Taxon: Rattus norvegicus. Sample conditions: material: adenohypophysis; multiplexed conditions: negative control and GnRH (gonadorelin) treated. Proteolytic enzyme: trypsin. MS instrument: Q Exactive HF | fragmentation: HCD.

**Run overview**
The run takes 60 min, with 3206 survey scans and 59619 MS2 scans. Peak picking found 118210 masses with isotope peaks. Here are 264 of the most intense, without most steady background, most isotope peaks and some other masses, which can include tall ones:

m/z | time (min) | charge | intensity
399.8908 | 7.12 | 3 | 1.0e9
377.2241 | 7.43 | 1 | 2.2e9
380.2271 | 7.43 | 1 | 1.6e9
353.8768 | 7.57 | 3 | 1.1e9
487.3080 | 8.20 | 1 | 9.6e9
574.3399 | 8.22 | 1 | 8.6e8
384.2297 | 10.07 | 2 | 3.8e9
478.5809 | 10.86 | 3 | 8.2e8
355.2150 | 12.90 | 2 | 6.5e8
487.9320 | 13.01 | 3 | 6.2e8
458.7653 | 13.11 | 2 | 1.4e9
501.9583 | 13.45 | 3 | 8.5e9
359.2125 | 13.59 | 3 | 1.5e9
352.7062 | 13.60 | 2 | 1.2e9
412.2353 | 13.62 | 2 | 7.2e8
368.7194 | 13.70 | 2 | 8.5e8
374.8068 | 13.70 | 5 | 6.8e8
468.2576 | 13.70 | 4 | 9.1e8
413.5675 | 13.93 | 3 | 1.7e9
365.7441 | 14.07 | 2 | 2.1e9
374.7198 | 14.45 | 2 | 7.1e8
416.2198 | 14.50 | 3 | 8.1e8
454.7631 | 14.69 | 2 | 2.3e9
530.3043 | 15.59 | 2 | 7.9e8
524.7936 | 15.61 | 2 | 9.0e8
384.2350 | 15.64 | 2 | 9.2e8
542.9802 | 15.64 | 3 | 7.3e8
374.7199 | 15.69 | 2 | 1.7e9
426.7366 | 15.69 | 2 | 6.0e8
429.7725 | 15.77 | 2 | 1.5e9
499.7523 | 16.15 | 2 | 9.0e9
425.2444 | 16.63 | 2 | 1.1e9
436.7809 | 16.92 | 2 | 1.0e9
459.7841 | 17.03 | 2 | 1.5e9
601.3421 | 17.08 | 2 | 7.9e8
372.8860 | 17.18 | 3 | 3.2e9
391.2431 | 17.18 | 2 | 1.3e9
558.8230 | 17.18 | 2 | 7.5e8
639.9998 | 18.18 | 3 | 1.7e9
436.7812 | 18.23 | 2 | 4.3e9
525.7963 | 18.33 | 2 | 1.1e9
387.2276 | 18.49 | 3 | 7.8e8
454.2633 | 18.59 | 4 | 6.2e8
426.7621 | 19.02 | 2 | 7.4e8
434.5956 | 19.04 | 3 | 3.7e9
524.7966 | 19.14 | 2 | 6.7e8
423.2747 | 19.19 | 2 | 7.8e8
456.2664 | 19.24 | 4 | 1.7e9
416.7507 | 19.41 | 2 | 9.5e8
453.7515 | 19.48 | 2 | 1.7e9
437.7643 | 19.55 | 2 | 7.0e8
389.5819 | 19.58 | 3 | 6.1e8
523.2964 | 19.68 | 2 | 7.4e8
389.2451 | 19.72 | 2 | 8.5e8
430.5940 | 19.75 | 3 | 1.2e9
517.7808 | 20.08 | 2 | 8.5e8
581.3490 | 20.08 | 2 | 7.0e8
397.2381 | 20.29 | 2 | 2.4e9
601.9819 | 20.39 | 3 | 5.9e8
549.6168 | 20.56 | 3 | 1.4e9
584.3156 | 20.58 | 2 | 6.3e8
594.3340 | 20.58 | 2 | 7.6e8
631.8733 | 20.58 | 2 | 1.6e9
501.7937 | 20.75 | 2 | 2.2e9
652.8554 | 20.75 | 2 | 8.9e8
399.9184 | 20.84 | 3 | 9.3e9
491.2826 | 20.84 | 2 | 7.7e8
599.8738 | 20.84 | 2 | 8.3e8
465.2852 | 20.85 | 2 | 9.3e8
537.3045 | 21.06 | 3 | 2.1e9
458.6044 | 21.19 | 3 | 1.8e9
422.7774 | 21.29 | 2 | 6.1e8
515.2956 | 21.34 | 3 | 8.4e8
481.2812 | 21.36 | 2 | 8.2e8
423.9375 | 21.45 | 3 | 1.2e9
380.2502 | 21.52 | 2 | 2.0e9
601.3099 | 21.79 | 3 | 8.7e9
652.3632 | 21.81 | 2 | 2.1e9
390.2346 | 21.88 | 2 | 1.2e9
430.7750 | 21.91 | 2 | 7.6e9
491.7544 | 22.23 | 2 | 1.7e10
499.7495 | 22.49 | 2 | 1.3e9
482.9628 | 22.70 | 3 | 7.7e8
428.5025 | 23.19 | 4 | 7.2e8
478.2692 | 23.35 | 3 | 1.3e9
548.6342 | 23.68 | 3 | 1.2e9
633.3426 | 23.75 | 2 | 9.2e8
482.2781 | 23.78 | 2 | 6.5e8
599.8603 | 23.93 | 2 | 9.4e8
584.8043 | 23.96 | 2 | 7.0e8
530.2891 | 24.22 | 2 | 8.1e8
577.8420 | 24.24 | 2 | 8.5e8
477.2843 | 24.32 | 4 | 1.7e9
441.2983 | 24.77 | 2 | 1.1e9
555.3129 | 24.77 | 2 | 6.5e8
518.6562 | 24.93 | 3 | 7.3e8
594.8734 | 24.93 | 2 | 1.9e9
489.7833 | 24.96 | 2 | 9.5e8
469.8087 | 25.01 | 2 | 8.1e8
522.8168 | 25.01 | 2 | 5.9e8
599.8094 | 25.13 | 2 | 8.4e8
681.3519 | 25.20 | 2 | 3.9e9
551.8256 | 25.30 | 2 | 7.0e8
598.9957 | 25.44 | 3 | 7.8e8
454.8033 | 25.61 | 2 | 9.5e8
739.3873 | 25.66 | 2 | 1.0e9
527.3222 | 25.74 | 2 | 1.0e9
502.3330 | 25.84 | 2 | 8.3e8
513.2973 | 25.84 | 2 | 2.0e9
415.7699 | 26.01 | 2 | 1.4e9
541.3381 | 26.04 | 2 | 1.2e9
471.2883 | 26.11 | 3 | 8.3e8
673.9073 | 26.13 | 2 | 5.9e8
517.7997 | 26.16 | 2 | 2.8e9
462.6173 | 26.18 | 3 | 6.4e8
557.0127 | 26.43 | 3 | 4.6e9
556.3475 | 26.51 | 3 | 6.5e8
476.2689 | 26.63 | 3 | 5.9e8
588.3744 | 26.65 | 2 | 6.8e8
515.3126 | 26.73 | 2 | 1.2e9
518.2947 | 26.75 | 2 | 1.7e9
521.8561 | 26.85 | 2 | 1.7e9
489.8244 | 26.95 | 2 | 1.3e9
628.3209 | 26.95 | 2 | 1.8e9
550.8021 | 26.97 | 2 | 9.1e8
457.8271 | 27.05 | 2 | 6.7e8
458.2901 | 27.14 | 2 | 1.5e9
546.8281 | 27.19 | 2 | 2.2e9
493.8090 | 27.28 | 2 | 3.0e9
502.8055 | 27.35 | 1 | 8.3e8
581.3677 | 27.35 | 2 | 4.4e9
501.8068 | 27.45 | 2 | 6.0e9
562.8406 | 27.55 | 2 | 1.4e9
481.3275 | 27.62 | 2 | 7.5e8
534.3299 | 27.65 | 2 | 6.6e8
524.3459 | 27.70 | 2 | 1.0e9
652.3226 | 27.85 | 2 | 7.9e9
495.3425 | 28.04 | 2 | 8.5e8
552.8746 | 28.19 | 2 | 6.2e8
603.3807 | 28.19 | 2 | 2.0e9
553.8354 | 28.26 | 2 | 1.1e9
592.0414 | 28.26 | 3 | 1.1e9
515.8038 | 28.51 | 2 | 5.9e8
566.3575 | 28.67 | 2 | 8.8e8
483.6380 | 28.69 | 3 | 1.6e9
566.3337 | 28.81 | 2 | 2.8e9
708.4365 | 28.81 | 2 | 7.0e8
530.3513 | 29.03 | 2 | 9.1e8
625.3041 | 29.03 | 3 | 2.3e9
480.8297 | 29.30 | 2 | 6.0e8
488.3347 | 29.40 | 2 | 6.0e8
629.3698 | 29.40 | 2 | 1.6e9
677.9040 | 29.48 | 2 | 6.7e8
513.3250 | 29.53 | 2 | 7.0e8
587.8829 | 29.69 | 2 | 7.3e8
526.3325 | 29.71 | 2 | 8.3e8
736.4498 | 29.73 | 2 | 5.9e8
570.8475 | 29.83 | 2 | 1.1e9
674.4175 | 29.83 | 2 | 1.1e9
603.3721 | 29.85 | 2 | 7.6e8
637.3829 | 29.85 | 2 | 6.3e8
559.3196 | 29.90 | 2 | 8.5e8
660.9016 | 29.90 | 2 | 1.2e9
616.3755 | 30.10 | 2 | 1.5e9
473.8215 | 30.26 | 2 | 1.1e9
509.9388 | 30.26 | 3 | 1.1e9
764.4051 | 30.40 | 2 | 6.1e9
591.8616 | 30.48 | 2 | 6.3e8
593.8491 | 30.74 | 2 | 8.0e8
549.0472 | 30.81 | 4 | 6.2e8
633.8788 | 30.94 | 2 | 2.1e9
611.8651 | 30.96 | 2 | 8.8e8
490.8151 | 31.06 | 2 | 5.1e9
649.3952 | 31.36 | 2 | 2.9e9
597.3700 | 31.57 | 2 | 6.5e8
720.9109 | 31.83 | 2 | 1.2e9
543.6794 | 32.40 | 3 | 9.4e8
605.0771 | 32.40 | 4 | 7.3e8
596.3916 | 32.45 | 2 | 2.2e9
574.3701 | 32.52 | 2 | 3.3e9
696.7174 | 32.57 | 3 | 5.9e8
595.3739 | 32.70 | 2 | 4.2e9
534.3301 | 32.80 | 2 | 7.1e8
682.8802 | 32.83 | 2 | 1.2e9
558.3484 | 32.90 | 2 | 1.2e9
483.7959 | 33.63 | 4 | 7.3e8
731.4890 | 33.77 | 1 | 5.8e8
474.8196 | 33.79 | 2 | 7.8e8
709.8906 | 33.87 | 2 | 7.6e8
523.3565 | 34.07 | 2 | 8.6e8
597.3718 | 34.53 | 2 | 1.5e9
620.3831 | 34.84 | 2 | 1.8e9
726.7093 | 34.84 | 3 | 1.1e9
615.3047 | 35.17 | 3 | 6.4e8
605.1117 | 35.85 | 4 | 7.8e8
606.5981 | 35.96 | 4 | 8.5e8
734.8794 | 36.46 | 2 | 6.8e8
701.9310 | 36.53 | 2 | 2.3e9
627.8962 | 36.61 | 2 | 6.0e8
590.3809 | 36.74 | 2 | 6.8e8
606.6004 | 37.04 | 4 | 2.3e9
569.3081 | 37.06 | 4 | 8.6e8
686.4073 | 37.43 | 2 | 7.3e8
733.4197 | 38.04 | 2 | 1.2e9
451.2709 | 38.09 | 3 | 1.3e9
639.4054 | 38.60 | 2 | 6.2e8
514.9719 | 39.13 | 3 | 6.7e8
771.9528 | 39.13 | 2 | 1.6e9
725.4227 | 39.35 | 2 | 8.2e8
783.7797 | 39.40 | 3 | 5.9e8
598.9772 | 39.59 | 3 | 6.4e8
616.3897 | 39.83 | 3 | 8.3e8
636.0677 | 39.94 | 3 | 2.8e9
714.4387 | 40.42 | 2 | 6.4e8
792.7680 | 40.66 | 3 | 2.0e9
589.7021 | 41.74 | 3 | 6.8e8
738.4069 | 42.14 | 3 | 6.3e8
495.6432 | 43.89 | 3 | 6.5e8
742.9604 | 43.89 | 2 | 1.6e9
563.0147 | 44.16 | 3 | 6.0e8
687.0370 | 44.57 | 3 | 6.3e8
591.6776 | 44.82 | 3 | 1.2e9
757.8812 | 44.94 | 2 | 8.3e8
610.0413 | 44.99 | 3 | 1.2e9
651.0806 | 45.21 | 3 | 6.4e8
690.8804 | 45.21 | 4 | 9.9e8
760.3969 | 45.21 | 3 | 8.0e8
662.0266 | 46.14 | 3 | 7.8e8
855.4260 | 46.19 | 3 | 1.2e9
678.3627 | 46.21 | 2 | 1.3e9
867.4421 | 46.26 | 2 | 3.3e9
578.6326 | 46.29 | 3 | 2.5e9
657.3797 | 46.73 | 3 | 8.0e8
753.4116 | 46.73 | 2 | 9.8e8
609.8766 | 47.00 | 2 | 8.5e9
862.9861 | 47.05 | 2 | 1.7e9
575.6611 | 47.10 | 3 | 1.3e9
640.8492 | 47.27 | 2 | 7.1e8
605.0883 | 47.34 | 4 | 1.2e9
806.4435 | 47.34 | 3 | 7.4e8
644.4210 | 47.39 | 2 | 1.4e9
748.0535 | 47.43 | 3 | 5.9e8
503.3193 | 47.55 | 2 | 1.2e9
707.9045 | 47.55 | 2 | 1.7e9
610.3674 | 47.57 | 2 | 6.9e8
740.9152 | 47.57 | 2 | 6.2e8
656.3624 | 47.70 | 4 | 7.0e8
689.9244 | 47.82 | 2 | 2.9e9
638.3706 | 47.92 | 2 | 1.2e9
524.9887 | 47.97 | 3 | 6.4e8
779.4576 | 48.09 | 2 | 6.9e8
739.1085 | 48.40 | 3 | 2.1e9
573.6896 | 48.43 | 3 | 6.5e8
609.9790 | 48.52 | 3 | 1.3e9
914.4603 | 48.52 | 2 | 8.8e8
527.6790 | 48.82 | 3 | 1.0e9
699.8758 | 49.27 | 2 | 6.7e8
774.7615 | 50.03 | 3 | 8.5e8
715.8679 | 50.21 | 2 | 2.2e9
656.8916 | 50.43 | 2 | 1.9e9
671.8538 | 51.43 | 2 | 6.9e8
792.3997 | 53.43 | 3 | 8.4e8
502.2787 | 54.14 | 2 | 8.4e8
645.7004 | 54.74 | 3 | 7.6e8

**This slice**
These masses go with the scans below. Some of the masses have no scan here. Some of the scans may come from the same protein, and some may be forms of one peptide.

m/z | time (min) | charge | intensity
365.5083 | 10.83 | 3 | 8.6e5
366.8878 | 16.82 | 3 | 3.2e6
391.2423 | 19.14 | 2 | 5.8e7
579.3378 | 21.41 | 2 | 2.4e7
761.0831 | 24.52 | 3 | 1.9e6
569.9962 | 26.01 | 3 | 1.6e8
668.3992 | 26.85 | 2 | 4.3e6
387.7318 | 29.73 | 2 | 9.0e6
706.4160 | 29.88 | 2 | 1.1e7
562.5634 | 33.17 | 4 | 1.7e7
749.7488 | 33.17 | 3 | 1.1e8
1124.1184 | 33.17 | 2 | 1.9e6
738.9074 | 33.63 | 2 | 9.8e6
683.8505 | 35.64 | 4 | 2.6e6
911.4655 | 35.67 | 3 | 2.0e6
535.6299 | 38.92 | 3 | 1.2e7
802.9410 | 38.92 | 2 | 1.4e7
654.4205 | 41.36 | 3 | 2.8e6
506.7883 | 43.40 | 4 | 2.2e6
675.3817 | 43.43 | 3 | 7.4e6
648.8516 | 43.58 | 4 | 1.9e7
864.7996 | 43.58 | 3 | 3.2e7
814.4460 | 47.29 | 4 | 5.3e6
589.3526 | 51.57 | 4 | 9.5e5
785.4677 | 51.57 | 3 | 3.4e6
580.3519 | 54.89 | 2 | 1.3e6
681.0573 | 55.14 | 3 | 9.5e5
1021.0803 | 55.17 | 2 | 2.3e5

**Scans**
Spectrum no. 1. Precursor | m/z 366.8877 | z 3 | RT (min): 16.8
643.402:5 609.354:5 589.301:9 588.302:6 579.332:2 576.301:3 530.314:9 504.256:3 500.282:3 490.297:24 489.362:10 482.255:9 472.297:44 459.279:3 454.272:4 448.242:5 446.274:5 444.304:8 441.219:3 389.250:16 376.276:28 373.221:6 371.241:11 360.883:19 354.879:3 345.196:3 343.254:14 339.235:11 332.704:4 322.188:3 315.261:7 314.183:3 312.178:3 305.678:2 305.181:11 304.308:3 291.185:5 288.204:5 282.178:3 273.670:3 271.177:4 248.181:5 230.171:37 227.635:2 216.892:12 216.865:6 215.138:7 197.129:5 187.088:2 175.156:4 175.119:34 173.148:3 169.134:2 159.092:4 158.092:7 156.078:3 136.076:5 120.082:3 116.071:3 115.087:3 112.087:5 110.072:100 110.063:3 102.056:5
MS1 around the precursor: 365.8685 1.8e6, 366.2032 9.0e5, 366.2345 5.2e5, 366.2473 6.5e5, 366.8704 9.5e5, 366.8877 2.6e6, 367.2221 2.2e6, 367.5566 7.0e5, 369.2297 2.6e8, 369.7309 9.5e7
Fragment matches: immonium H (110.072), b(2) (472.297), whole tag (230.171), y(1) (175.119), y(4) (490.297), prec-H2O 3+ (360.883), y(3) (389.250), b(1) (343.254), y(3)-H2O (371.241), b(3) 2+ (305.181), a(2) (444.304), internal TL (215.138), y(1)-NH3 (158.092), a(1) (315.261), y(2) (288.204), internal TL-H2O (197.129), immonium R-NH3 (112.087), immonium E (102.056), b(3) (609.354), y(2)-NH3 (271.177), y(5) 2+ (314.183)
Best hit: [TMT6plex]-LEHTTLR - very high
Source protein: DNA-directed RNA polymerase subunit (Polr2a, D4A5A6)

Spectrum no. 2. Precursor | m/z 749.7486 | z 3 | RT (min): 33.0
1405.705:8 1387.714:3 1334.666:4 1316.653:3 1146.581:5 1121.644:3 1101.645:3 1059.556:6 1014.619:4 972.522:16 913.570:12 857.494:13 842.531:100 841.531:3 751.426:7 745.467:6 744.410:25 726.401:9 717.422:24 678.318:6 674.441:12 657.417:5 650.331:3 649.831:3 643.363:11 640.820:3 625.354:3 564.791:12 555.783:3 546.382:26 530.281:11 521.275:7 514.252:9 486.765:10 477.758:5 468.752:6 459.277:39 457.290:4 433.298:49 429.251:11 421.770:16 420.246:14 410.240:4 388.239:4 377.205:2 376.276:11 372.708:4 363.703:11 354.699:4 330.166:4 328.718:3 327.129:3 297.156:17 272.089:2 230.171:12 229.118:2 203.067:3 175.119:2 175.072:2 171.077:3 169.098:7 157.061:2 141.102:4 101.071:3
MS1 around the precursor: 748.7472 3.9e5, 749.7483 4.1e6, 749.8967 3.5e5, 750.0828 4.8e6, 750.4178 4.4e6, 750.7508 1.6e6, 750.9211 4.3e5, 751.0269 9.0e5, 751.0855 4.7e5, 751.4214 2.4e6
Fragment matches: y(6) (842.531), y(2) (433.298), b(3) (459.277), y(3) (546.382), b(6) (744.410), internal PAQ (297.156), b(8) (972.522), y(6) 2+ (421.770), b(7) (857.494), y(7) (913.570), y(4) (674.441), whole tag (230.171), y(1) (376.276), b(5) (643.363), internal PSTLD (514.252), b(6)-H2O (726.401), b(13) (1405.705), internal AP (169.098), b(9) (1059.556), y(4)-NH3 (657.417), b(10) (1146.581), internal TLD (330.166), y(8) (1014.619), internal PAQL (410.240), y(7) 2+ (457.290), b(12) (1334.666), b(2) (388.239), internal AP-CO (141.102), immonium Q (101.071), y(9) (1101.645), internal DS (203.067), b(12)-H2O (1316.653), b(5)-H2O (625.354), internal LD (229.118), internal SS-H2O (157.061), internal SS (175.072)
Best hit: [TMT6plex]-SAAPSTLDSSSTAPAQLGK[TMT6plex] - very high
Source protein: Signal recognition particle receptor subunit beta (Q7TP24)

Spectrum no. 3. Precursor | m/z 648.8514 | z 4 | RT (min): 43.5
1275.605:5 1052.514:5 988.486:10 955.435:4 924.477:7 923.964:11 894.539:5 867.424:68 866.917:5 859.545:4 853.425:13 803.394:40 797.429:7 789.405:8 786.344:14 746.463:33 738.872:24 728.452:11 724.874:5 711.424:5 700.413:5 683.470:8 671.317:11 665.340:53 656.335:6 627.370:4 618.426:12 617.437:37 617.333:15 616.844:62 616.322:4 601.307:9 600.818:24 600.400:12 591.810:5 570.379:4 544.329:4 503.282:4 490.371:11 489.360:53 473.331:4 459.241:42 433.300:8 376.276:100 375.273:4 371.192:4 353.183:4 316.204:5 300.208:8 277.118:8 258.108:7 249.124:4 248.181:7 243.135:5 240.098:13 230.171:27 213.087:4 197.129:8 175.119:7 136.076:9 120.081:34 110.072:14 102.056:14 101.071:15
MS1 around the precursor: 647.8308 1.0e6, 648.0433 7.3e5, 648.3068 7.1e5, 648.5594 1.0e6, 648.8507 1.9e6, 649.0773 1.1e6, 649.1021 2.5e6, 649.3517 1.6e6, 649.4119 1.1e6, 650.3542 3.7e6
Fragment matches: y(1) (376.276), b(11) 2+ (867.424), y(2) (489.360), b(8) 2+ (665.340), b(2) (459.241), b(10) 2+ (803.394), immonium F (120.081), y(4) (746.463), whole tag (230.171), b(9) 2+ (738.872), b(7) 2+ (600.818), immonium Q (101.071), immonium E (102.056), b(5) (786.344), internal EQ-H2O (240.098), y(4)-H2O (728.452), b(4) (671.317), b(12) 2+ (923.964), b(13) 2+ (988.486), internal EF (277.118), internal EQ (258.108), b(8)-H2O 2+ (656.335), b(7)-H2O 2+ (591.810), internal IE (243.135), b(14) 2+ (1052.514), y(5) (859.545), internal DP (213.087), internal EF-CO (249.124), internal GK[TMT6plex]E (544.329), internal EQI (371.192), internal EQI-H2O (353.183)
Best hit: [TMT6plex]-NDPDDGK[TMT6plex]EFEQIEQLK[TMT6plex] - very high
Source protein: Embigin (Emb, O88775)

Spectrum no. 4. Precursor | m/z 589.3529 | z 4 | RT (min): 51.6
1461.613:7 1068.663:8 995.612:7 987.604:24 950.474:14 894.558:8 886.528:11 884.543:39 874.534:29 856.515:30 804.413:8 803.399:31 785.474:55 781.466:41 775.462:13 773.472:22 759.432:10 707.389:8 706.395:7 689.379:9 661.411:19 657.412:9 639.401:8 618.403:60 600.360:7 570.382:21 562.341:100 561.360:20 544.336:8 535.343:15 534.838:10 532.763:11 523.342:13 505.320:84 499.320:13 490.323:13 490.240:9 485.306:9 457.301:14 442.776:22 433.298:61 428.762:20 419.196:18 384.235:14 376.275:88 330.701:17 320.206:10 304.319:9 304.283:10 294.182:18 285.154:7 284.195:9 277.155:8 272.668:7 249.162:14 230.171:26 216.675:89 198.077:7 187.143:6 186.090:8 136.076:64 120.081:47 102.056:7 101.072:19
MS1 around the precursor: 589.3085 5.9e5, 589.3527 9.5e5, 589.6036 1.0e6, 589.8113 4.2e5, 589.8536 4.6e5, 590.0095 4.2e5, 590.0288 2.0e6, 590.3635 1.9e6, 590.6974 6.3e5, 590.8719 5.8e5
Fragment matches: y(3) (562.341), y(1) (376.275), y(2) (433.298), b(5) (785.474), b(6) (884.543), whole tag (230.171), b(3) (570.382), y(4) (661.411), immonium Q (101.072), b(2) (457.301), b(4) (657.412), internal VIA (284.195), y(3)-H2O (544.336), b(8) (1068.663), b(4)-H2O (639.401), y(3)-H2O 2+ (272.668), internal VGQ (285.154), immonium E (102.056)
Best hit: [TMT6plex]-INISQVIAVVGQQNVEGK[TMT6plex] - very high
Source protein: DNA-directed RNA polymerase subunit (Polr2a, D4A5A6)

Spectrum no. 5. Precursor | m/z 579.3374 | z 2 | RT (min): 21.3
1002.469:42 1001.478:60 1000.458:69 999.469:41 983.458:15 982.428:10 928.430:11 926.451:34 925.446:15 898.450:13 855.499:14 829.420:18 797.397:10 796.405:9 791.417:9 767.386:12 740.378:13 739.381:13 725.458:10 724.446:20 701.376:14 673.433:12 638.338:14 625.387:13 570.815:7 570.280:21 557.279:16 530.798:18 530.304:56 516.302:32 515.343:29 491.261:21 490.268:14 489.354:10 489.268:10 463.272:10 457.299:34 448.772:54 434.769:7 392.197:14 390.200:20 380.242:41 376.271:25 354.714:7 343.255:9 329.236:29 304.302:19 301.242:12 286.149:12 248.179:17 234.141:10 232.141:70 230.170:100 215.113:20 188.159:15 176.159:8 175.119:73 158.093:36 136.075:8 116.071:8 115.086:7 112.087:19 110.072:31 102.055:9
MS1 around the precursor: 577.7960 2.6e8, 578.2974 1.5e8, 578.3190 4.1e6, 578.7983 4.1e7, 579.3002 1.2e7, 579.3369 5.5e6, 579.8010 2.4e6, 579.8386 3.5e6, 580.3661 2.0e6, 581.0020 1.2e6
Fragment matches: whole tag (230.170), y(1) (175.119), y(1)-NH3 (158.093), b(2) (457.299), b(1) (329.236), b(5) (724.446), immonium R-NH3 (112.087), y(7) (829.420), b(6) (855.499), y(6) (701.376), b(4) (625.387), a(1) (301.242), y(2)-NH3 (286.149), prec-NH3 2+ (570.815)
Best hit: [TMT6plex]-VQPAVMQR - very high
Source protein: Conserved oligomeric Golgi complex subunit 2 (Cog2, A6KJ08)

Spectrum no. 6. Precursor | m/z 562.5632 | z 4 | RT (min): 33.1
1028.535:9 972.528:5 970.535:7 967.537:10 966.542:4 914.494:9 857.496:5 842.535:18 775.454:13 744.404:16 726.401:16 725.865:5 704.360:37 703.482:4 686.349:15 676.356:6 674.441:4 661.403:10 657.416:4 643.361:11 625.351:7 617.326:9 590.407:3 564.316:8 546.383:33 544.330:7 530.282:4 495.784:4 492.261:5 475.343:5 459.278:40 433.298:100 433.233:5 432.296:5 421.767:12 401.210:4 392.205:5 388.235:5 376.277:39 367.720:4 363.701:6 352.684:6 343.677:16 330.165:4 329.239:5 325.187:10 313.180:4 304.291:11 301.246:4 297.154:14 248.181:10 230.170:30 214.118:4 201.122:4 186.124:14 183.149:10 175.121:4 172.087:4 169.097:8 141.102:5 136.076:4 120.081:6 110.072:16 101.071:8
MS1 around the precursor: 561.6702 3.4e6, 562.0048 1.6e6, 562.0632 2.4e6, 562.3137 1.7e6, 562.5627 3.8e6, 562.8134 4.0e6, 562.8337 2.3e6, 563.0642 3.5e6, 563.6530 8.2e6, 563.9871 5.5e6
Same neutral mass as scan 2, in a different charge state and at about the same time. Shared peaks include that scan's b(7), b(8), y(1), y(2), y(3), y(4), y(6) and y(6) 2+.
Fragment matches: y(2) (433.298), b(3) (459.278), y(1) (376.277), y(3) (546.383), whole tag (230.170), y(6) (842.535), b(6) (744.404), b(6)-H2O (726.401), internal PAQ (297.154), y(6) 2+ (421.767), b(5) (643.361), internal AP (169.097), immonium Q (101.071), b(5)-H2O (625.351), b(8) (972.528), b(7) (857.496), internal AP-CO (141.102), b(2) (388.235), y(4)-NH3 (657.416), internal TLD (330.165), y(4) (674.441)
Best hit: [TMT6plex]-SAAPSTLDSSSTAPAQLGK[TMT6plex] - very high
Source protein: Signal recognition particle receptor subunit beta (Q7TP24)

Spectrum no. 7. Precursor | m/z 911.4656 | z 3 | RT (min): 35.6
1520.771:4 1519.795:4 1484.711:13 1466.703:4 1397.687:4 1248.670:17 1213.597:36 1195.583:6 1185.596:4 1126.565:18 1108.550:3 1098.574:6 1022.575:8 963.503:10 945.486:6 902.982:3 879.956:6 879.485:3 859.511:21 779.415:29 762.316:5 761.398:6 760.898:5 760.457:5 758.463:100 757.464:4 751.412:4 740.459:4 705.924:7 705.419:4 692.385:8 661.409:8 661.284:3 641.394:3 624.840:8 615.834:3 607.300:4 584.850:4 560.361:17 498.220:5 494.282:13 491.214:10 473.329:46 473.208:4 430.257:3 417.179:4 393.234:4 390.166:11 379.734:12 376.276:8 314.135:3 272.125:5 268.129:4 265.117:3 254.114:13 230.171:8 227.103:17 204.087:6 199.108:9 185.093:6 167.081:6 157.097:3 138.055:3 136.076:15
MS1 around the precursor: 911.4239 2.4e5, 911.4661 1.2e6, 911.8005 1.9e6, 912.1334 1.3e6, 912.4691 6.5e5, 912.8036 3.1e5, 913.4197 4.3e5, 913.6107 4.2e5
Fragment matches: y(5) (758.463), y(2) (473.329), b(9) (1213.597), b(5) (779.415), y(6) (859.511), b(8) (1126.565), y(3) (560.361), internal PE (227.103), y(9) (1248.670), immonium Y (136.076), b(12) (1484.711), internal SPS-H2O (254.114), b(2) (494.282), y(5) 2+ (379.734), internal PEY (390.166), b(7) (963.503), internal PEYT (491.214), internal TP (199.108), y(1) (376.276), y(4) (661.409), b(4) (692.385), whole tag (230.171), y(9) 2+ (624.840), y(7) (1022.575), internal SP-H2O (167.081), internal SP (185.093), b(9)-H2O (1195.583), b(7)-H2O (945.486), b(5)-H2O (761.398), a(8) (1098.574), internal PSSPE (498.220), internal SPS (272.125), b(1) (393.234), b(11) (1397.687), b(12)-H2O (1466.703), a(9) (1185.596), y(5)-H2O (740.459), y(12) (1519.795), y(9)-H2O 2+ (615.834), internal SP-CO (157.097), internal SPE (314.135), y(6) 2+ (430.257), internal PSSPEY (661.284), b(8)-H2O (1108.550), internal YT (265.117)
Best hit: [TMT6plex]-YTPTSPSYSPSSPEYTPTSPK[TMT6plex] - very high
Source protein: DNA-directed RNA polymerase subunit (Polr2a, D4A5A6)

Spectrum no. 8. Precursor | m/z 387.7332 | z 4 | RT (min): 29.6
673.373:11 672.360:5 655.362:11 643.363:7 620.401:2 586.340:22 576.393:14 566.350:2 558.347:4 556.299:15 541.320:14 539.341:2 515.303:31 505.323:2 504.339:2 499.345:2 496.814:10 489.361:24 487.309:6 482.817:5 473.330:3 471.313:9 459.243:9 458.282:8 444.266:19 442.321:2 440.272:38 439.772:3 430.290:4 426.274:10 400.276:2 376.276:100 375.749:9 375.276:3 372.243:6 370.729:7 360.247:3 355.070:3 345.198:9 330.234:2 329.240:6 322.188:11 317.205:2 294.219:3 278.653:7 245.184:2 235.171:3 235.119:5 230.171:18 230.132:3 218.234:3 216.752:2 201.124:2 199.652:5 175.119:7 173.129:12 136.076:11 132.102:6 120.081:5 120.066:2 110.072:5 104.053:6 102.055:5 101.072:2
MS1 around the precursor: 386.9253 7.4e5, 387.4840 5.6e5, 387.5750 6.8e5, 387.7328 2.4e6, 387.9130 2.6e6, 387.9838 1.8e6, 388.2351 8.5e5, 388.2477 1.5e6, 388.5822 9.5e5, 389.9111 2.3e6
Fragment matches: b(3) 2+ (440.272), whole tag (230.171), y(4) (556.299), immonium Y (136.076), y(2) (322.188), b(4) 2+ (496.814), y(3) (459.243), b(2) 2+ (375.749), y(4) 2+ (278.653), y(1) (175.119), immonium F (120.081), immonium E (102.055), immonium H (110.072), b(1) 2+ (294.219)
Best hit: [TMT6plex]-K[TMT6plex]YEIPHFR - high
Source protein: Protein PHTF1 (Phtf1, F1M8G0)

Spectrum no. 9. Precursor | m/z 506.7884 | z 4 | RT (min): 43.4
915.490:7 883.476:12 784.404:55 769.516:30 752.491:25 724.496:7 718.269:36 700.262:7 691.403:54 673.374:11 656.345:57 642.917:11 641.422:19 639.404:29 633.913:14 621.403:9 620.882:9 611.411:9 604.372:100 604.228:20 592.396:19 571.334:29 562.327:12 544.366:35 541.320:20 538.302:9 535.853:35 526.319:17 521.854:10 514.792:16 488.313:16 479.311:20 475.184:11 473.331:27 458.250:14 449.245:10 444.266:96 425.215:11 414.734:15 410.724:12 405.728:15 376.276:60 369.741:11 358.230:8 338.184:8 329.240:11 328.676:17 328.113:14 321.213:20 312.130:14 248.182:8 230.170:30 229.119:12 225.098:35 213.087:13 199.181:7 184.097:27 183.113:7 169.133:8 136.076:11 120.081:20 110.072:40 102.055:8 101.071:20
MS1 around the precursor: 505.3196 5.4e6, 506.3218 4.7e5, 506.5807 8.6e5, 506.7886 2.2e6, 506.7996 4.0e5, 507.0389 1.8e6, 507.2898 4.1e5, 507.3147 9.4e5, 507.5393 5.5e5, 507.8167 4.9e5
Fragment matches: y(3) (604.372), b(2) (444.266), y(1) (376.276), b(4) (656.345), b(5) (784.404), y(4) (691.403), immonium H (110.072), internal SH (225.098), whole tag (230.170), y(8) 2+ (571.334), b(3) (541.320), immonium Q (101.071), y(7) 2+ (514.792), y(5)-H2O 2+ (405.728), y(5) 2+ (414.734), internal SHS (312.130), y(6) 2+ (458.250), internal DPD (328.113), internal DP (213.087), b(6) (883.476), y(8)-H2O 2+ (562.327), internal LSHS (425.215), b(1) (329.240), y(6)-H2O 2+ (449.245), internal LSH (338.184), y(6) (915.490)
Best hit: [TMT6plex]-VDPDQVILSHSPMK[TMT6plex] - very high
Source protein: Haloacid dehalogenase like hydrolase domain containing 5 (Hdhd5, D3ZQB6)

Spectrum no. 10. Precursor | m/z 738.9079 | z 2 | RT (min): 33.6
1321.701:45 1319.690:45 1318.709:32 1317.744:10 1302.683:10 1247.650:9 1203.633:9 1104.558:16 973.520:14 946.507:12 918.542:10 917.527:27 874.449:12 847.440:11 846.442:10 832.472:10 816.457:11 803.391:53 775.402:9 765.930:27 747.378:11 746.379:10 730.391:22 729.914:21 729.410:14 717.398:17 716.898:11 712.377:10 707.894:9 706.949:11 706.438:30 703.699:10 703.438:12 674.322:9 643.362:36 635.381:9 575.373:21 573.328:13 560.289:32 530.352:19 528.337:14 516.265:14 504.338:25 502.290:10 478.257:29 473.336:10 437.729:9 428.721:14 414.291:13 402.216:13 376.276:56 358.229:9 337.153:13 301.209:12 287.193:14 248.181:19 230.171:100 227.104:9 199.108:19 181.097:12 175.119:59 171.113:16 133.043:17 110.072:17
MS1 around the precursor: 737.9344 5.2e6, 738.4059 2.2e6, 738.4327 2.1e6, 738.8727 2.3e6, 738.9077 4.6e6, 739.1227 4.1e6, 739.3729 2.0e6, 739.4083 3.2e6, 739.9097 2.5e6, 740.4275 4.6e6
Fragment matches: whole tag (230.171), y(1) (175.119), b(4) (560.289), y(8) (917.527), prec-NH3 2+ (730.391), b(9) (1104.558), b(8) (973.520), b(1) (287.193), b(7) (874.449), b(11) (1302.683), b(10) (1203.633)
Best hit: [TMT6plex]-GSADNVTVMVVR - very high
Source protein: Integrin-linked kinase-associated serine/threonine phosphatase 2C (Ilkap, Q9Z1Z6)

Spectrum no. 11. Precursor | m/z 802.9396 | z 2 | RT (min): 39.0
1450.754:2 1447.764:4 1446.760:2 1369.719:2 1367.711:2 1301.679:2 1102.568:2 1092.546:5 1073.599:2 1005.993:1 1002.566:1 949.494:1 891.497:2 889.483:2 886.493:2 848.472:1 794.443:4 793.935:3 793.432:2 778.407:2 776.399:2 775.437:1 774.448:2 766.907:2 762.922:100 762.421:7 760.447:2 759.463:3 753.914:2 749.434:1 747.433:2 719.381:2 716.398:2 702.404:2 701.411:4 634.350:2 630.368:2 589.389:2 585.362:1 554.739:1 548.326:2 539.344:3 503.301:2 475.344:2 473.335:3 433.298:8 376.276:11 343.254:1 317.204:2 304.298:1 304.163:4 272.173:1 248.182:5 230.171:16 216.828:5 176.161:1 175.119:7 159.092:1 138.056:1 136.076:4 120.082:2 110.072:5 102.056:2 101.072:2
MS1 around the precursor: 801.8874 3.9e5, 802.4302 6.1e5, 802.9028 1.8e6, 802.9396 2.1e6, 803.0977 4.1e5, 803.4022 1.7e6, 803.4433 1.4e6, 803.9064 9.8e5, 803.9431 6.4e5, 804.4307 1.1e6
Fragment matches: whole tag (230.171), y(1) (175.119), y(2) (304.163), prec-H2O 2+ isotope (794.443), prec-H2O 2+ (793.935), b(7) (889.483), b(5) (719.381), y(8) (886.493), immonium E (102.056), b(1) (317.204), b(6) (776.399), y(10) (1102.568), y(6) (716.398), b(3) (503.301), b(9) (1073.599), b(8) (1002.566)
Best hit: [TMT6plex]-SSVSEGILAVEER - high
Source protein: Conserved oligomeric Golgi complex subunit 2 (Cog2, A6KJ08)

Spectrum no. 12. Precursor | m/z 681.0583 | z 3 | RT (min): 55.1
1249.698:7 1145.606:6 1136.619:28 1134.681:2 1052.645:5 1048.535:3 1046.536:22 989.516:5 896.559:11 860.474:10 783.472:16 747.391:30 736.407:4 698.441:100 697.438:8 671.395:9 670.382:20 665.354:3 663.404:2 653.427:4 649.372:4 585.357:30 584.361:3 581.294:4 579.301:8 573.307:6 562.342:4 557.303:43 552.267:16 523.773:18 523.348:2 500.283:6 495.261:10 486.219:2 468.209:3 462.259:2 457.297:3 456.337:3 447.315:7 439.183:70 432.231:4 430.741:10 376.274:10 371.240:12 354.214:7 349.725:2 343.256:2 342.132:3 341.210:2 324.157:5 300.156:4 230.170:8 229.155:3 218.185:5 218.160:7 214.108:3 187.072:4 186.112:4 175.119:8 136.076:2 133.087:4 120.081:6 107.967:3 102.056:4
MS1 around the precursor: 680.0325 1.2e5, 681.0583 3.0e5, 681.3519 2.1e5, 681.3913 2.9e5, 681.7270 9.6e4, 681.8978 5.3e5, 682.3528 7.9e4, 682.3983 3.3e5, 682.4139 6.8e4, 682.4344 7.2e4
Fragment matches: y(5) (557.303), b(5) (747.391), b(8) (1046.536), y(6) (670.382), y(7) (783.472), y(3) (371.240), y(8) (896.559), b(6) (860.474), y(1) (175.119), b(3) (579.301), whole tag (230.170), y(3)-NH3 (354.214), immonium F (120.081), y(4) (500.283), b(9) (1145.606), y(10) (1052.645), b(7) (989.516), internal IEG (300.156), b(2) (432.231), immonium E (102.056)
Best hit: [TMT6plex]-SDFPAIEGVLLLGEPVR - very high
Source protein: Haloacid dehalogenase like hydrolase domain containing 5 (Hdhd5, D3ZQB6)

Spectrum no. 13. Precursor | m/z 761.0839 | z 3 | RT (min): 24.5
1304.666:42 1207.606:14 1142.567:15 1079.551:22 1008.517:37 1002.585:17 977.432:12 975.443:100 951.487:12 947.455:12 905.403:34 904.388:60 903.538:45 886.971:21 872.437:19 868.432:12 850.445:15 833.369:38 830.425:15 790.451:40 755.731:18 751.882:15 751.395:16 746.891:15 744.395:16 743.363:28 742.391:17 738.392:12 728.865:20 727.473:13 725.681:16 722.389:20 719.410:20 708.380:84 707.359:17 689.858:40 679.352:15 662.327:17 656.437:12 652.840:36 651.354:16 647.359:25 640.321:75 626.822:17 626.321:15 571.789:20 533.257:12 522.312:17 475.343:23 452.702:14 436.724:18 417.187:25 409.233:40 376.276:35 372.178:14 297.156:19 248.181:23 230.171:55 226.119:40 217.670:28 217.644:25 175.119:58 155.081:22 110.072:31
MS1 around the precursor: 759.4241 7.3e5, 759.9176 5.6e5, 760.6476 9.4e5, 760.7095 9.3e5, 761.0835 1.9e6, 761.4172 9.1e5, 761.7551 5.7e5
Fragment matches: b(10) 2+ (640.321), whole tag (230.171), y(6) (903.538), y(5) (790.451), b(11) 2+ (689.858), y(1) (376.276), immonium H (110.072), y(2) (475.343), y(4) (719.410), b(9) 2+ (571.789), b(5) (872.437), b(5) 2+ (436.724), y(7) (1002.585), b(9) (1142.567)
Best hit: [TMT6plex]-RNEQN[Deamidated]GAAAHVIAEDVK[TMT6plex] - moderate; [TMT6plex]-RN[Deamidated]EQNGAAAHVIAEDVK[TMT6plex] - very low
Source protein: DNA-directed RNA polymerase subunit (Polr2a, D4A5A6)

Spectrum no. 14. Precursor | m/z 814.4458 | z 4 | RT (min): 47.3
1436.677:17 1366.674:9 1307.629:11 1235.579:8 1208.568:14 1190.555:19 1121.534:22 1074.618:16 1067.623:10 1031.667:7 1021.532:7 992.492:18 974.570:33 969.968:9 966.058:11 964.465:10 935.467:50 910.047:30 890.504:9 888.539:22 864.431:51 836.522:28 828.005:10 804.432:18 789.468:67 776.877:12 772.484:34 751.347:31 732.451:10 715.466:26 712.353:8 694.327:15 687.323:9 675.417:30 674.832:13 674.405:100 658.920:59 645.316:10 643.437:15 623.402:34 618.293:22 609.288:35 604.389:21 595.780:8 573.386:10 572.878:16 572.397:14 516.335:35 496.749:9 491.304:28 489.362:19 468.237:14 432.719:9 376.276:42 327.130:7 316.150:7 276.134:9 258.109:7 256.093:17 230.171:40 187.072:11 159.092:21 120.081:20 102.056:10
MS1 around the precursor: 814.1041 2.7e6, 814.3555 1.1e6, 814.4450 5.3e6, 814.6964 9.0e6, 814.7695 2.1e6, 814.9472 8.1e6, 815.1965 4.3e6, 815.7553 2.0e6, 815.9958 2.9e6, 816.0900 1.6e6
Fragment matches: y(4) (674.405), y(8) 2+ (658.920), b(6) (864.431), b(7) (935.467), y(1) (376.276), whole tag (230.171), y(5) 2+ (516.335), y(7) 2+ (623.402), y(10) 2+ (772.484), y(13) 2+ (974.570), b(5) (751.347), y(12) 2+ (910.047), y(9) 2+ (715.466), b(9) (1121.534), immonium F (120.081), b(10)-H2O (1190.555), b(8) (992.492), b(12) (1436.677), y(6) 2+ (572.878), internal ATLK[TMT6plex] (643.437), b(4) (694.327), b(10) (1208.568), internal TLK[TMT6plex] (572.397), internal GE (187.072), y(13)-NH3 2+ (966.058), b(11) (1307.629), y(11)-NH3 2+ (828.005), immonium E (102.056), y(15) 2+ (1067.623), internal FQ (276.134), internal ESV (316.150), internal AGE (258.109), y(5) (1031.667)
Best hit: [TMT6plex]-YGEDGLAGESVEFQNLATLK[TMT6plex]PSNK[TMT6plex] - very high
Source protein: DNA-directed RNA polymerase subunit (Polr2a, D4A5A6)

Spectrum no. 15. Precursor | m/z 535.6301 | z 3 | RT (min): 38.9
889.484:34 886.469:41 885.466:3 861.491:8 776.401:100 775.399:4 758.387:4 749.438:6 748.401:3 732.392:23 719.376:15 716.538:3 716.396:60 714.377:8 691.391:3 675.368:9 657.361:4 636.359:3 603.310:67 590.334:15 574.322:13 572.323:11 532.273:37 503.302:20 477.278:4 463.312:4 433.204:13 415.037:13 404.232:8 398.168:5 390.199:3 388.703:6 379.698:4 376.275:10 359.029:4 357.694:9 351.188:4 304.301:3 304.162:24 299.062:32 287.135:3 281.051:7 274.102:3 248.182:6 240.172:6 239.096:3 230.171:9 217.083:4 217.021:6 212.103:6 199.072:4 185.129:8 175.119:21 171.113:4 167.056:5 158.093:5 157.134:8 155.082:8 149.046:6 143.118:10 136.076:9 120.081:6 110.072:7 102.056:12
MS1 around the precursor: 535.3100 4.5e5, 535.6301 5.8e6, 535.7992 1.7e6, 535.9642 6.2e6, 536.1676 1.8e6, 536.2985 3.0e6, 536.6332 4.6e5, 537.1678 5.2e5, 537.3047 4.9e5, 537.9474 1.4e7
Same neutral mass as scan 11, at another charge and at about the same time. The peaks in common include that scan's b(3), b(5), b(6), b(7), y(1), y(2) and y(6).
Fragment matches: b(6) (776.401), y(5) (603.310), y(6) (716.396), y(4) (532.273), b(7) (889.484), y(2) (304.162), y(1) (175.119), b(3) (503.302), b(4) (590.334), b(5) (719.376), y(3) (433.204), immonium E (102.056), b(4)-H2O (572.323), internal GI-CO (143.118), whole tag (230.171), a(7) (861.491), internal LA (185.129), b(2) (404.232), internal LA-CO (157.134), y(1)-NH3 (158.093), internal GI (171.113), b(6)-H2O (758.387), internal SE (217.083), internal SE-H2O (199.072), internal SEG (274.102), a(6) (748.401), y(2)-NH3 (287.135)
Best hit: [TMT6plex]-SSVSEGILAVEER - very high
Source protein: Conserved oligomeric Golgi complex subunit 2 (Cog2, A6KJ08)

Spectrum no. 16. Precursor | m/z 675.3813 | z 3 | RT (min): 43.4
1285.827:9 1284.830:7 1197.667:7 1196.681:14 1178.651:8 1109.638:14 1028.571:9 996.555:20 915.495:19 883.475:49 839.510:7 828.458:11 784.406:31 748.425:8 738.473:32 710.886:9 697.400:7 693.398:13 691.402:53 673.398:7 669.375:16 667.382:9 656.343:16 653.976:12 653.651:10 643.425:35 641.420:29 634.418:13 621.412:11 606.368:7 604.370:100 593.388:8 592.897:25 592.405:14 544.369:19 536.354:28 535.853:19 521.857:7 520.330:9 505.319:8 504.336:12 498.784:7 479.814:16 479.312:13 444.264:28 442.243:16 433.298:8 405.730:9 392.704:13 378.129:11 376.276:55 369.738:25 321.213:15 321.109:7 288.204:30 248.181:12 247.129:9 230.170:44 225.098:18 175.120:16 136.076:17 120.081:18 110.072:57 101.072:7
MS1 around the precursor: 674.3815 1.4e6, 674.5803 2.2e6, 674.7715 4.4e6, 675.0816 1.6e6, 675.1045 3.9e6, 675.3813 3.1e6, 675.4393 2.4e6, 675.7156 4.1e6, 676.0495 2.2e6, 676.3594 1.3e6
Same neutral mass as scan 9, at another charge and at about the same time. The peaks in common include scan 9's b(2), b(4), b(5), b(6), y(1), y(3), y(4) and y(6).
Fragment matches: y(3) (604.370), immonium H (110.072), y(1) (376.276), y(4) (691.402), b(6) (883.475), whole tag (230.170), b(5) (784.406), b(2) (444.264), b(7) (996.555), y(6) (915.495), internal SH (225.098), prec-H2O 3+ (669.375), b(4) (656.343), b(9) (1196.681), b(8) (1109.638), y(5) (828.458), y(7) (1028.571), b(11) 2+ (710.886), y(5)-H2O 2+ (405.730), b(9)-H2O (1178.651), immonium Q (101.072), y(4)-H2O (673.398)
Best hit: [TMT6plex]-VDPDQVILSHSPMK[TMT6plex] - very high
Source protein: Haloacid dehalogenase like hydrolase domain containing 5 (Hdhd5, D3ZQB6)
Likely also present: [TMT6plex]-GK[TMT6plex]LEAIITPPPAK[TMT6plex], charge 3, m/z 674.77; its peaks: y(3) (544.369), y(4) (641.420), y(5) (738.473), b(8) (1284.830)

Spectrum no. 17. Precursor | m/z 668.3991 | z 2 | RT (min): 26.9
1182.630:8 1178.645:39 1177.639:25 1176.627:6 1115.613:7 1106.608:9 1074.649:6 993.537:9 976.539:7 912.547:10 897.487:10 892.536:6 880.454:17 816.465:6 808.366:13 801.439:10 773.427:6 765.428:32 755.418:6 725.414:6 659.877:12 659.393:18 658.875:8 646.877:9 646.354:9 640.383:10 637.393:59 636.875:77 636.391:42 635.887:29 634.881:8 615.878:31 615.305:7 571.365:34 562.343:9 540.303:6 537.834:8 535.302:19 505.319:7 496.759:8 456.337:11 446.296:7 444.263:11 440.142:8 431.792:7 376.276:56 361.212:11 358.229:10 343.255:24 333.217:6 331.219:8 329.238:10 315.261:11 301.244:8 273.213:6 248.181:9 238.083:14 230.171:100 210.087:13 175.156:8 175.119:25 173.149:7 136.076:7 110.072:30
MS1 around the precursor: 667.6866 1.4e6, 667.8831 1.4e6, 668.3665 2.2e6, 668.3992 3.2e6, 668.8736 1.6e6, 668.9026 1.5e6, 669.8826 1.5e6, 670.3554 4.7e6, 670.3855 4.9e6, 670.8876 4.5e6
Fragment matches: whole tag (230.171), y(1) (376.276), b(3) (571.365), y(5) (765.428), b(1) (343.255), prec-H2O 2+ (659.393), y(6) (880.454), prec-NH3 2+ (659.877), b(2) (456.337), a(1) (315.261), b(4)-H2O (640.383), y(7) (993.537)
Best hit: [TMT6plex]-ILN[Deamidated]SQSSK[TMT6plex] - very high
Source protein: Conserved oligomeric Golgi complex subunit 2 (Cog2, A6KJ08)

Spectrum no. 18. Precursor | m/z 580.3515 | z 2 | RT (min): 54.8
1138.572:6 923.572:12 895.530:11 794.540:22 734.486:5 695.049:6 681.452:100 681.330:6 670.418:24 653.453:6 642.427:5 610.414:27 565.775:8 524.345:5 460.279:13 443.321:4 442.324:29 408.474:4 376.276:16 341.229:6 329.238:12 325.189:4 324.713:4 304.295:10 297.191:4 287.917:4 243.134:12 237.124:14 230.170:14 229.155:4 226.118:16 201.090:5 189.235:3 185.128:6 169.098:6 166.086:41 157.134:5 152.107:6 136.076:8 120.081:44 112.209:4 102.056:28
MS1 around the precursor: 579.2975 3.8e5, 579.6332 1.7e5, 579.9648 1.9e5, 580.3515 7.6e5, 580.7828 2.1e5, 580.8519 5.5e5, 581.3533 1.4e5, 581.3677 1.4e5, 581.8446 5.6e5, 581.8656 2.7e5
Fragment matches: b(5) (681.452), immonium F (120.081), y(1) (166.086), b(2) (442.324), immonium E (102.056), b(4) (610.414), b(6) (794.540), y(2) (237.124), whole tag (230.170), b(1) (329.238), b(7) (923.572), internal LE (243.134), a(5) (653.453), internal AL (185.128), internal PA (169.098), internal AL-CO (157.134)
Best hit: [TMT6plex]-VIPAALEAF - very high
Source protein: Haloacid dehalogenase like hydrolase domain containing 5 (Hdhd5, D3ZQB6)

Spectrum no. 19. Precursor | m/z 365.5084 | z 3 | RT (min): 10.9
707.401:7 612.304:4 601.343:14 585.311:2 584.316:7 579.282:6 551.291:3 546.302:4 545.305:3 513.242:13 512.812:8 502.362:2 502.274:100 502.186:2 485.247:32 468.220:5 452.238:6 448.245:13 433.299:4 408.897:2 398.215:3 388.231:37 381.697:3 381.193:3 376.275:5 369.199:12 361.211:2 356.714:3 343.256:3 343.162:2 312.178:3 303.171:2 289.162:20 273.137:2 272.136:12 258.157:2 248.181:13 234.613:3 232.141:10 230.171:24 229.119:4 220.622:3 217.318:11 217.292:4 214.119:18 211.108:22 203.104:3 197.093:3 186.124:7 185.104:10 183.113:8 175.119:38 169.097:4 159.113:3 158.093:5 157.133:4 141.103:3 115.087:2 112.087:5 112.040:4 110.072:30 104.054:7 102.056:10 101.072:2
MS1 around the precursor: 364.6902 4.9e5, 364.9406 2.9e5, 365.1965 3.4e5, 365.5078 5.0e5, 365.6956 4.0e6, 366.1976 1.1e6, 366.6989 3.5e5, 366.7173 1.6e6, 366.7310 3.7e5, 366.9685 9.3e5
Fragment matches: y(1) (175.119), immonium H (110.072), whole tag (230.171), b(2) (448.245), y(3) (369.199), y(3) 2+ (185.104), immonium M (104.054), b(3) (579.282), y(4)-CH4SO (452.238), immonium R-NH3 (112.087), y(1)-NH3 (158.093), a(3) (551.291), y(2) (312.178), b(1) (361.211)
Best hit: [TMT6plex]-MSMM[Oxidation]GHR - high
Source protein: DNA-directed RNA polymerase subunit (Polr2a, D4A5A6)

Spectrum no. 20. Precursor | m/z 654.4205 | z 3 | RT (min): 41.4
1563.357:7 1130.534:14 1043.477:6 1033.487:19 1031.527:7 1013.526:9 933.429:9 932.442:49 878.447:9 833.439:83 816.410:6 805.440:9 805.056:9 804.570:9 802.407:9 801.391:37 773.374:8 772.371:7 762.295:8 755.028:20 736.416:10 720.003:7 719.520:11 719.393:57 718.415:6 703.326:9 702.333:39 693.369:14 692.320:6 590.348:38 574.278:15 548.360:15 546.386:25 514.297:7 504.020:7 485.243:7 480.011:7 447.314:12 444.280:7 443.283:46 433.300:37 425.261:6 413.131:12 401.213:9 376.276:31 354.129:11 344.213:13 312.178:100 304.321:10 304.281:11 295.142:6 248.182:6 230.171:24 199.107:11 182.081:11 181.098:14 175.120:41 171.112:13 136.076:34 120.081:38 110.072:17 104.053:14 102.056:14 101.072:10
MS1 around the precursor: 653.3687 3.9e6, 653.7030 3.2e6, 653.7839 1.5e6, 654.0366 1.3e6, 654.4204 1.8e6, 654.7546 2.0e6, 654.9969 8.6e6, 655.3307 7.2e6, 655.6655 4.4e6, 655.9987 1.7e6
Fragment matches: none
Best hit: no reliable match
Part of the spectrum fits: [TMT6plex]-NVFENPTMVQFDHR, charge 3, m/z 655.00; its peaks: y(1) (175.120), y(2) (312.178), b(2) (443.283), b(3) (590.348), y(5) (702.333), b(4) (719.393), b(5) (833.439), y(7) (932.442), y(8) (1033.487), y(9) (1130.534)

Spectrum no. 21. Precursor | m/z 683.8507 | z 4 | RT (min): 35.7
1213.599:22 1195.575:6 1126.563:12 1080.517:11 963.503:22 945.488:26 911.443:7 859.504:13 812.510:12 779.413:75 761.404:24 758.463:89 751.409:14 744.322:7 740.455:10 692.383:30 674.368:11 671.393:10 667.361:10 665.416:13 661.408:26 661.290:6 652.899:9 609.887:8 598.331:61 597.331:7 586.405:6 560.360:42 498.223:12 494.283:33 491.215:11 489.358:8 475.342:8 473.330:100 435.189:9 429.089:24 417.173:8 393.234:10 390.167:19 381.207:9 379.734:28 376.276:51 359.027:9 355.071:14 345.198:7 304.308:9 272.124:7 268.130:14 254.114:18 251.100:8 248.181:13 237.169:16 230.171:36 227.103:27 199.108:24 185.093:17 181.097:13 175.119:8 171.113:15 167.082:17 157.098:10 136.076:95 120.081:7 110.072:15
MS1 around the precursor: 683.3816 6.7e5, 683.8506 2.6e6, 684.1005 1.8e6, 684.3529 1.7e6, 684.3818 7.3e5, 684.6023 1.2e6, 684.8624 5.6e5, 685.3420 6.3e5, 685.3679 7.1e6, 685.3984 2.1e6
Same neutral mass as scan 7, in a different charge state and at about the same time. Recurring here: scan 7's b(9), y(1), y(2), y(3), y(4), y(5), y(5) 2+ and y(6).
Fragment matches: y(2) (473.330), immonium Y (136.076), y(5) (758.463), b(5) (779.413), y(1) (376.276), y(3) (560.360), whole tag (230.171), b(2) (494.283), b(4) (692.383), y(5) 2+ (379.734), internal PE (227.103), b(7)-H2O (945.488), y(4) (661.408), b(5)-H2O (761.404), internal TP (199.108), b(7) (963.503), b(9) (1213.599), internal PEY (390.167), internal SPS-H2O (254.114), internal SP-H2O (167.082), internal SP (185.093), y(2) 2+ (237.169), internal TP-CO (171.113), internal TP-H2O (181.097), y(6) (859.504), b(8) (1126.563), internal PSSPE (498.223), internal PEYT (491.215), b(4)-H2O (674.368), internal SP-CO (157.098), b(1) (393.234), y(5)-H2O (740.455), internal SPSY (435.189), internal SY (251.100), internal SPS (272.124), b(9)-H2O (1195.575)
Best hit: [TMT6plex]-YTPTSPSYSPSSPEYTPTSPK[TMT6plex] - very high
Source protein: DNA-directed RNA polymerase subunit (Polr2a, D4A5A6)

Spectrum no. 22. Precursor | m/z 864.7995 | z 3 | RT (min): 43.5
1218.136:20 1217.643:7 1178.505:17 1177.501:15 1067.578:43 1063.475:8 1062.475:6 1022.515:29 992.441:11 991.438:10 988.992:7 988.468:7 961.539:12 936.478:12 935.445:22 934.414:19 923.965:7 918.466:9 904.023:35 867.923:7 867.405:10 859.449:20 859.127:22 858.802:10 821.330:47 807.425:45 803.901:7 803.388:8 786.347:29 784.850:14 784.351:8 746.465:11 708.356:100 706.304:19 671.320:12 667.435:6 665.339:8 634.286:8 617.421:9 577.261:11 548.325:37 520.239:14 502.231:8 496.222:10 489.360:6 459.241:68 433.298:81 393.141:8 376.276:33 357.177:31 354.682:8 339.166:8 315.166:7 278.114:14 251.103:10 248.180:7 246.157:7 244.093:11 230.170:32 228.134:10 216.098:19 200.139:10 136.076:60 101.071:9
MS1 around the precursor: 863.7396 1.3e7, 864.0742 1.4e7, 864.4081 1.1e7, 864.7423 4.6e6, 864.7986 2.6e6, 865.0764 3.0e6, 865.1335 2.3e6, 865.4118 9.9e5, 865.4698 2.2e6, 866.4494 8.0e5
Same neutral mass as scan 3, in a different charge state and at about the same time. The peaks in common include scan 3's b(4), b(5), b(8) 2+, b(10) 2+, b(12) 2+, y(1), y(2) and y(4).
Fragment matches: b(2) (459.241), y(14) 2+ (1067.578), y(11) 2+ (904.023), y(1) (376.276), whole tag (230.170), b(5) (786.347), prec-NH3 3+ (859.127), y(12) 2+ (961.539), b(4) (671.320), y(4) (746.465), prec-H2O 3+ (858.802), immonium Q (101.071), y(3) (617.421), b(8) 2+ (665.339), b(10) 2+ (803.388), b(12) 2+ (923.965), y(2) (489.360)
Best hit: [TMT6plex]-NDPDDGK[TMT6plex]EFEQIEQLK[TMT6plex] - very high
Source protein: Embigin (Emb, O88775)

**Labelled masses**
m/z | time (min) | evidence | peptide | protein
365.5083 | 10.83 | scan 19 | [TMT6plex]-MSMM[Oxidation]GHR | Polr2a
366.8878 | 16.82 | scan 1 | [TMT6plex]-LEHTTLR | Polr2a
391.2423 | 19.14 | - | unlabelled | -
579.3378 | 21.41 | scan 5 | [TMT6plex]-VQPAVMQR | Cog2
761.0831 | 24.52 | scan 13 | [TMT6plex]-RNEQN[Deamidated]GAAAHVIAEDVK[TMT6plex] (site uncertain) | Polr2a
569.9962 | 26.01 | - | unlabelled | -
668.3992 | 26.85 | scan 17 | [TMT6plex]-ILN[Deamidated]SQSSK[TMT6plex] | Cog2
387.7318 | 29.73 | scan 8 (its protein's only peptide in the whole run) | [TMT6plex]-K[TMT6plex]YEIPHFR | Phtf1 (rests on one peptide)
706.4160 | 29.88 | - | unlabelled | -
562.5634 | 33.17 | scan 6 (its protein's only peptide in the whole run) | [TMT6plex]-SAAPSTLDSSSTAPAQLGK[TMT6plex] | Signal recognition particle receptor subunit beta (Q7TP24) (rests on one peptide)
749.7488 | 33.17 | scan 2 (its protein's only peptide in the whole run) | [TMT6plex]-SAAPSTLDSSSTAPAQLGK[TMT6plex] | Signal recognition particle receptor subunit beta (Q7TP24) (rests on one peptide)
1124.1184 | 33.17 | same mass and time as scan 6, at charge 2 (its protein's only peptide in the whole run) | [TMT6plex]-SAAPSTLDSSSTAPAQLGK[TMT6plex] | Signal recognition particle receptor subunit beta (Q7TP24) (rests on one peptide)
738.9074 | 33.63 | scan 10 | [TMT6plex]-GSADNVTVMVVR | Ilkap
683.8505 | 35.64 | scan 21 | [TMT6plex]-YTPTSPSYSPSSPEYTPTSPK[TMT6plex] | Polr2a
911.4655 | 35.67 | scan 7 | [TMT6plex]-YTPTSPSYSPSSPEYTPTSPK[TMT6plex] | Polr2a
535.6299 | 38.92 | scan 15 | [TMT6plex]-SSVSEGILAVEER | Cog2
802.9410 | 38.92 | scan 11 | [TMT6plex]-SSVSEGILAVEER | Cog2
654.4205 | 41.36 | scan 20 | unlabelled | -
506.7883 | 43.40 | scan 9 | [TMT6plex]-VDPDQVILSHSPMK[TMT6plex] | Hdhd5
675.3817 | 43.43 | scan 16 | [TMT6plex]-VDPDQVILSHSPMK[TMT6plex] | Hdhd5
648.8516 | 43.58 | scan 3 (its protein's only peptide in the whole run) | [TMT6plex]-NDPDDGK[TMT6plex]EFEQIEQLK[TMT6plex] | Emb (rests on one peptide)
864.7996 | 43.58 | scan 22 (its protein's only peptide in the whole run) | [TMT6plex]-NDPDDGK[TMT6plex]EFEQIEQLK[TMT6plex] | Emb (rests on one peptide)
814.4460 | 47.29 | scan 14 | [TMT6plex]-YGEDGLAGESVEFQNLATLK[TMT6plex]PSNK[TMT6plex] | Polr2a
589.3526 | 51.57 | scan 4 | [TMT6plex]-INISQVIAVVGQQNVEGK[TMT6plex] | Polr2a
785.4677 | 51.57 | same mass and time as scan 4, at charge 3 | [TMT6plex]-INISQVIAVVGQQNVEGK[TMT6plex] | Polr2a
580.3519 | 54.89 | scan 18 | [TMT6plex]-VIPAALEAF | Hdhd5
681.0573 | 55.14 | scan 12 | [TMT6plex]-SDFPAIEGVLLLGEPVR | Hdhd5
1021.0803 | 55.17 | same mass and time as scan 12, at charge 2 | [TMT6plex]-SDFPAIEGVLLLGEPVR | Hdhd5

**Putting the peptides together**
- Scans 1, 4, 7, 13, 14, 19 and 21: 6 peptides of DNA-directed RNA polymerase subunit (Polr2a, D4A5A6). These scans cover residues 292-308, 467-473, 779-796, 891-914, 1161-1167 and 1839-1859 of its 1970 residues.
- Scans 5, 11, 15 and 17: 3 peptides of Conserved oligomeric Golgi complex subunit 2 (Cog2, A6KJ08). These scans cover residues 104-116, 146-153 and 618-625 of its 730 residues.
- Scans 9, 12, 16 and 18: 3 peptides of Haloacid dehalogenase like hydrolase domain containing 5 (Hdhd5, D3ZQB6). These scans cover residues 105-113, 153-166 and 225-241 of its 422 residues.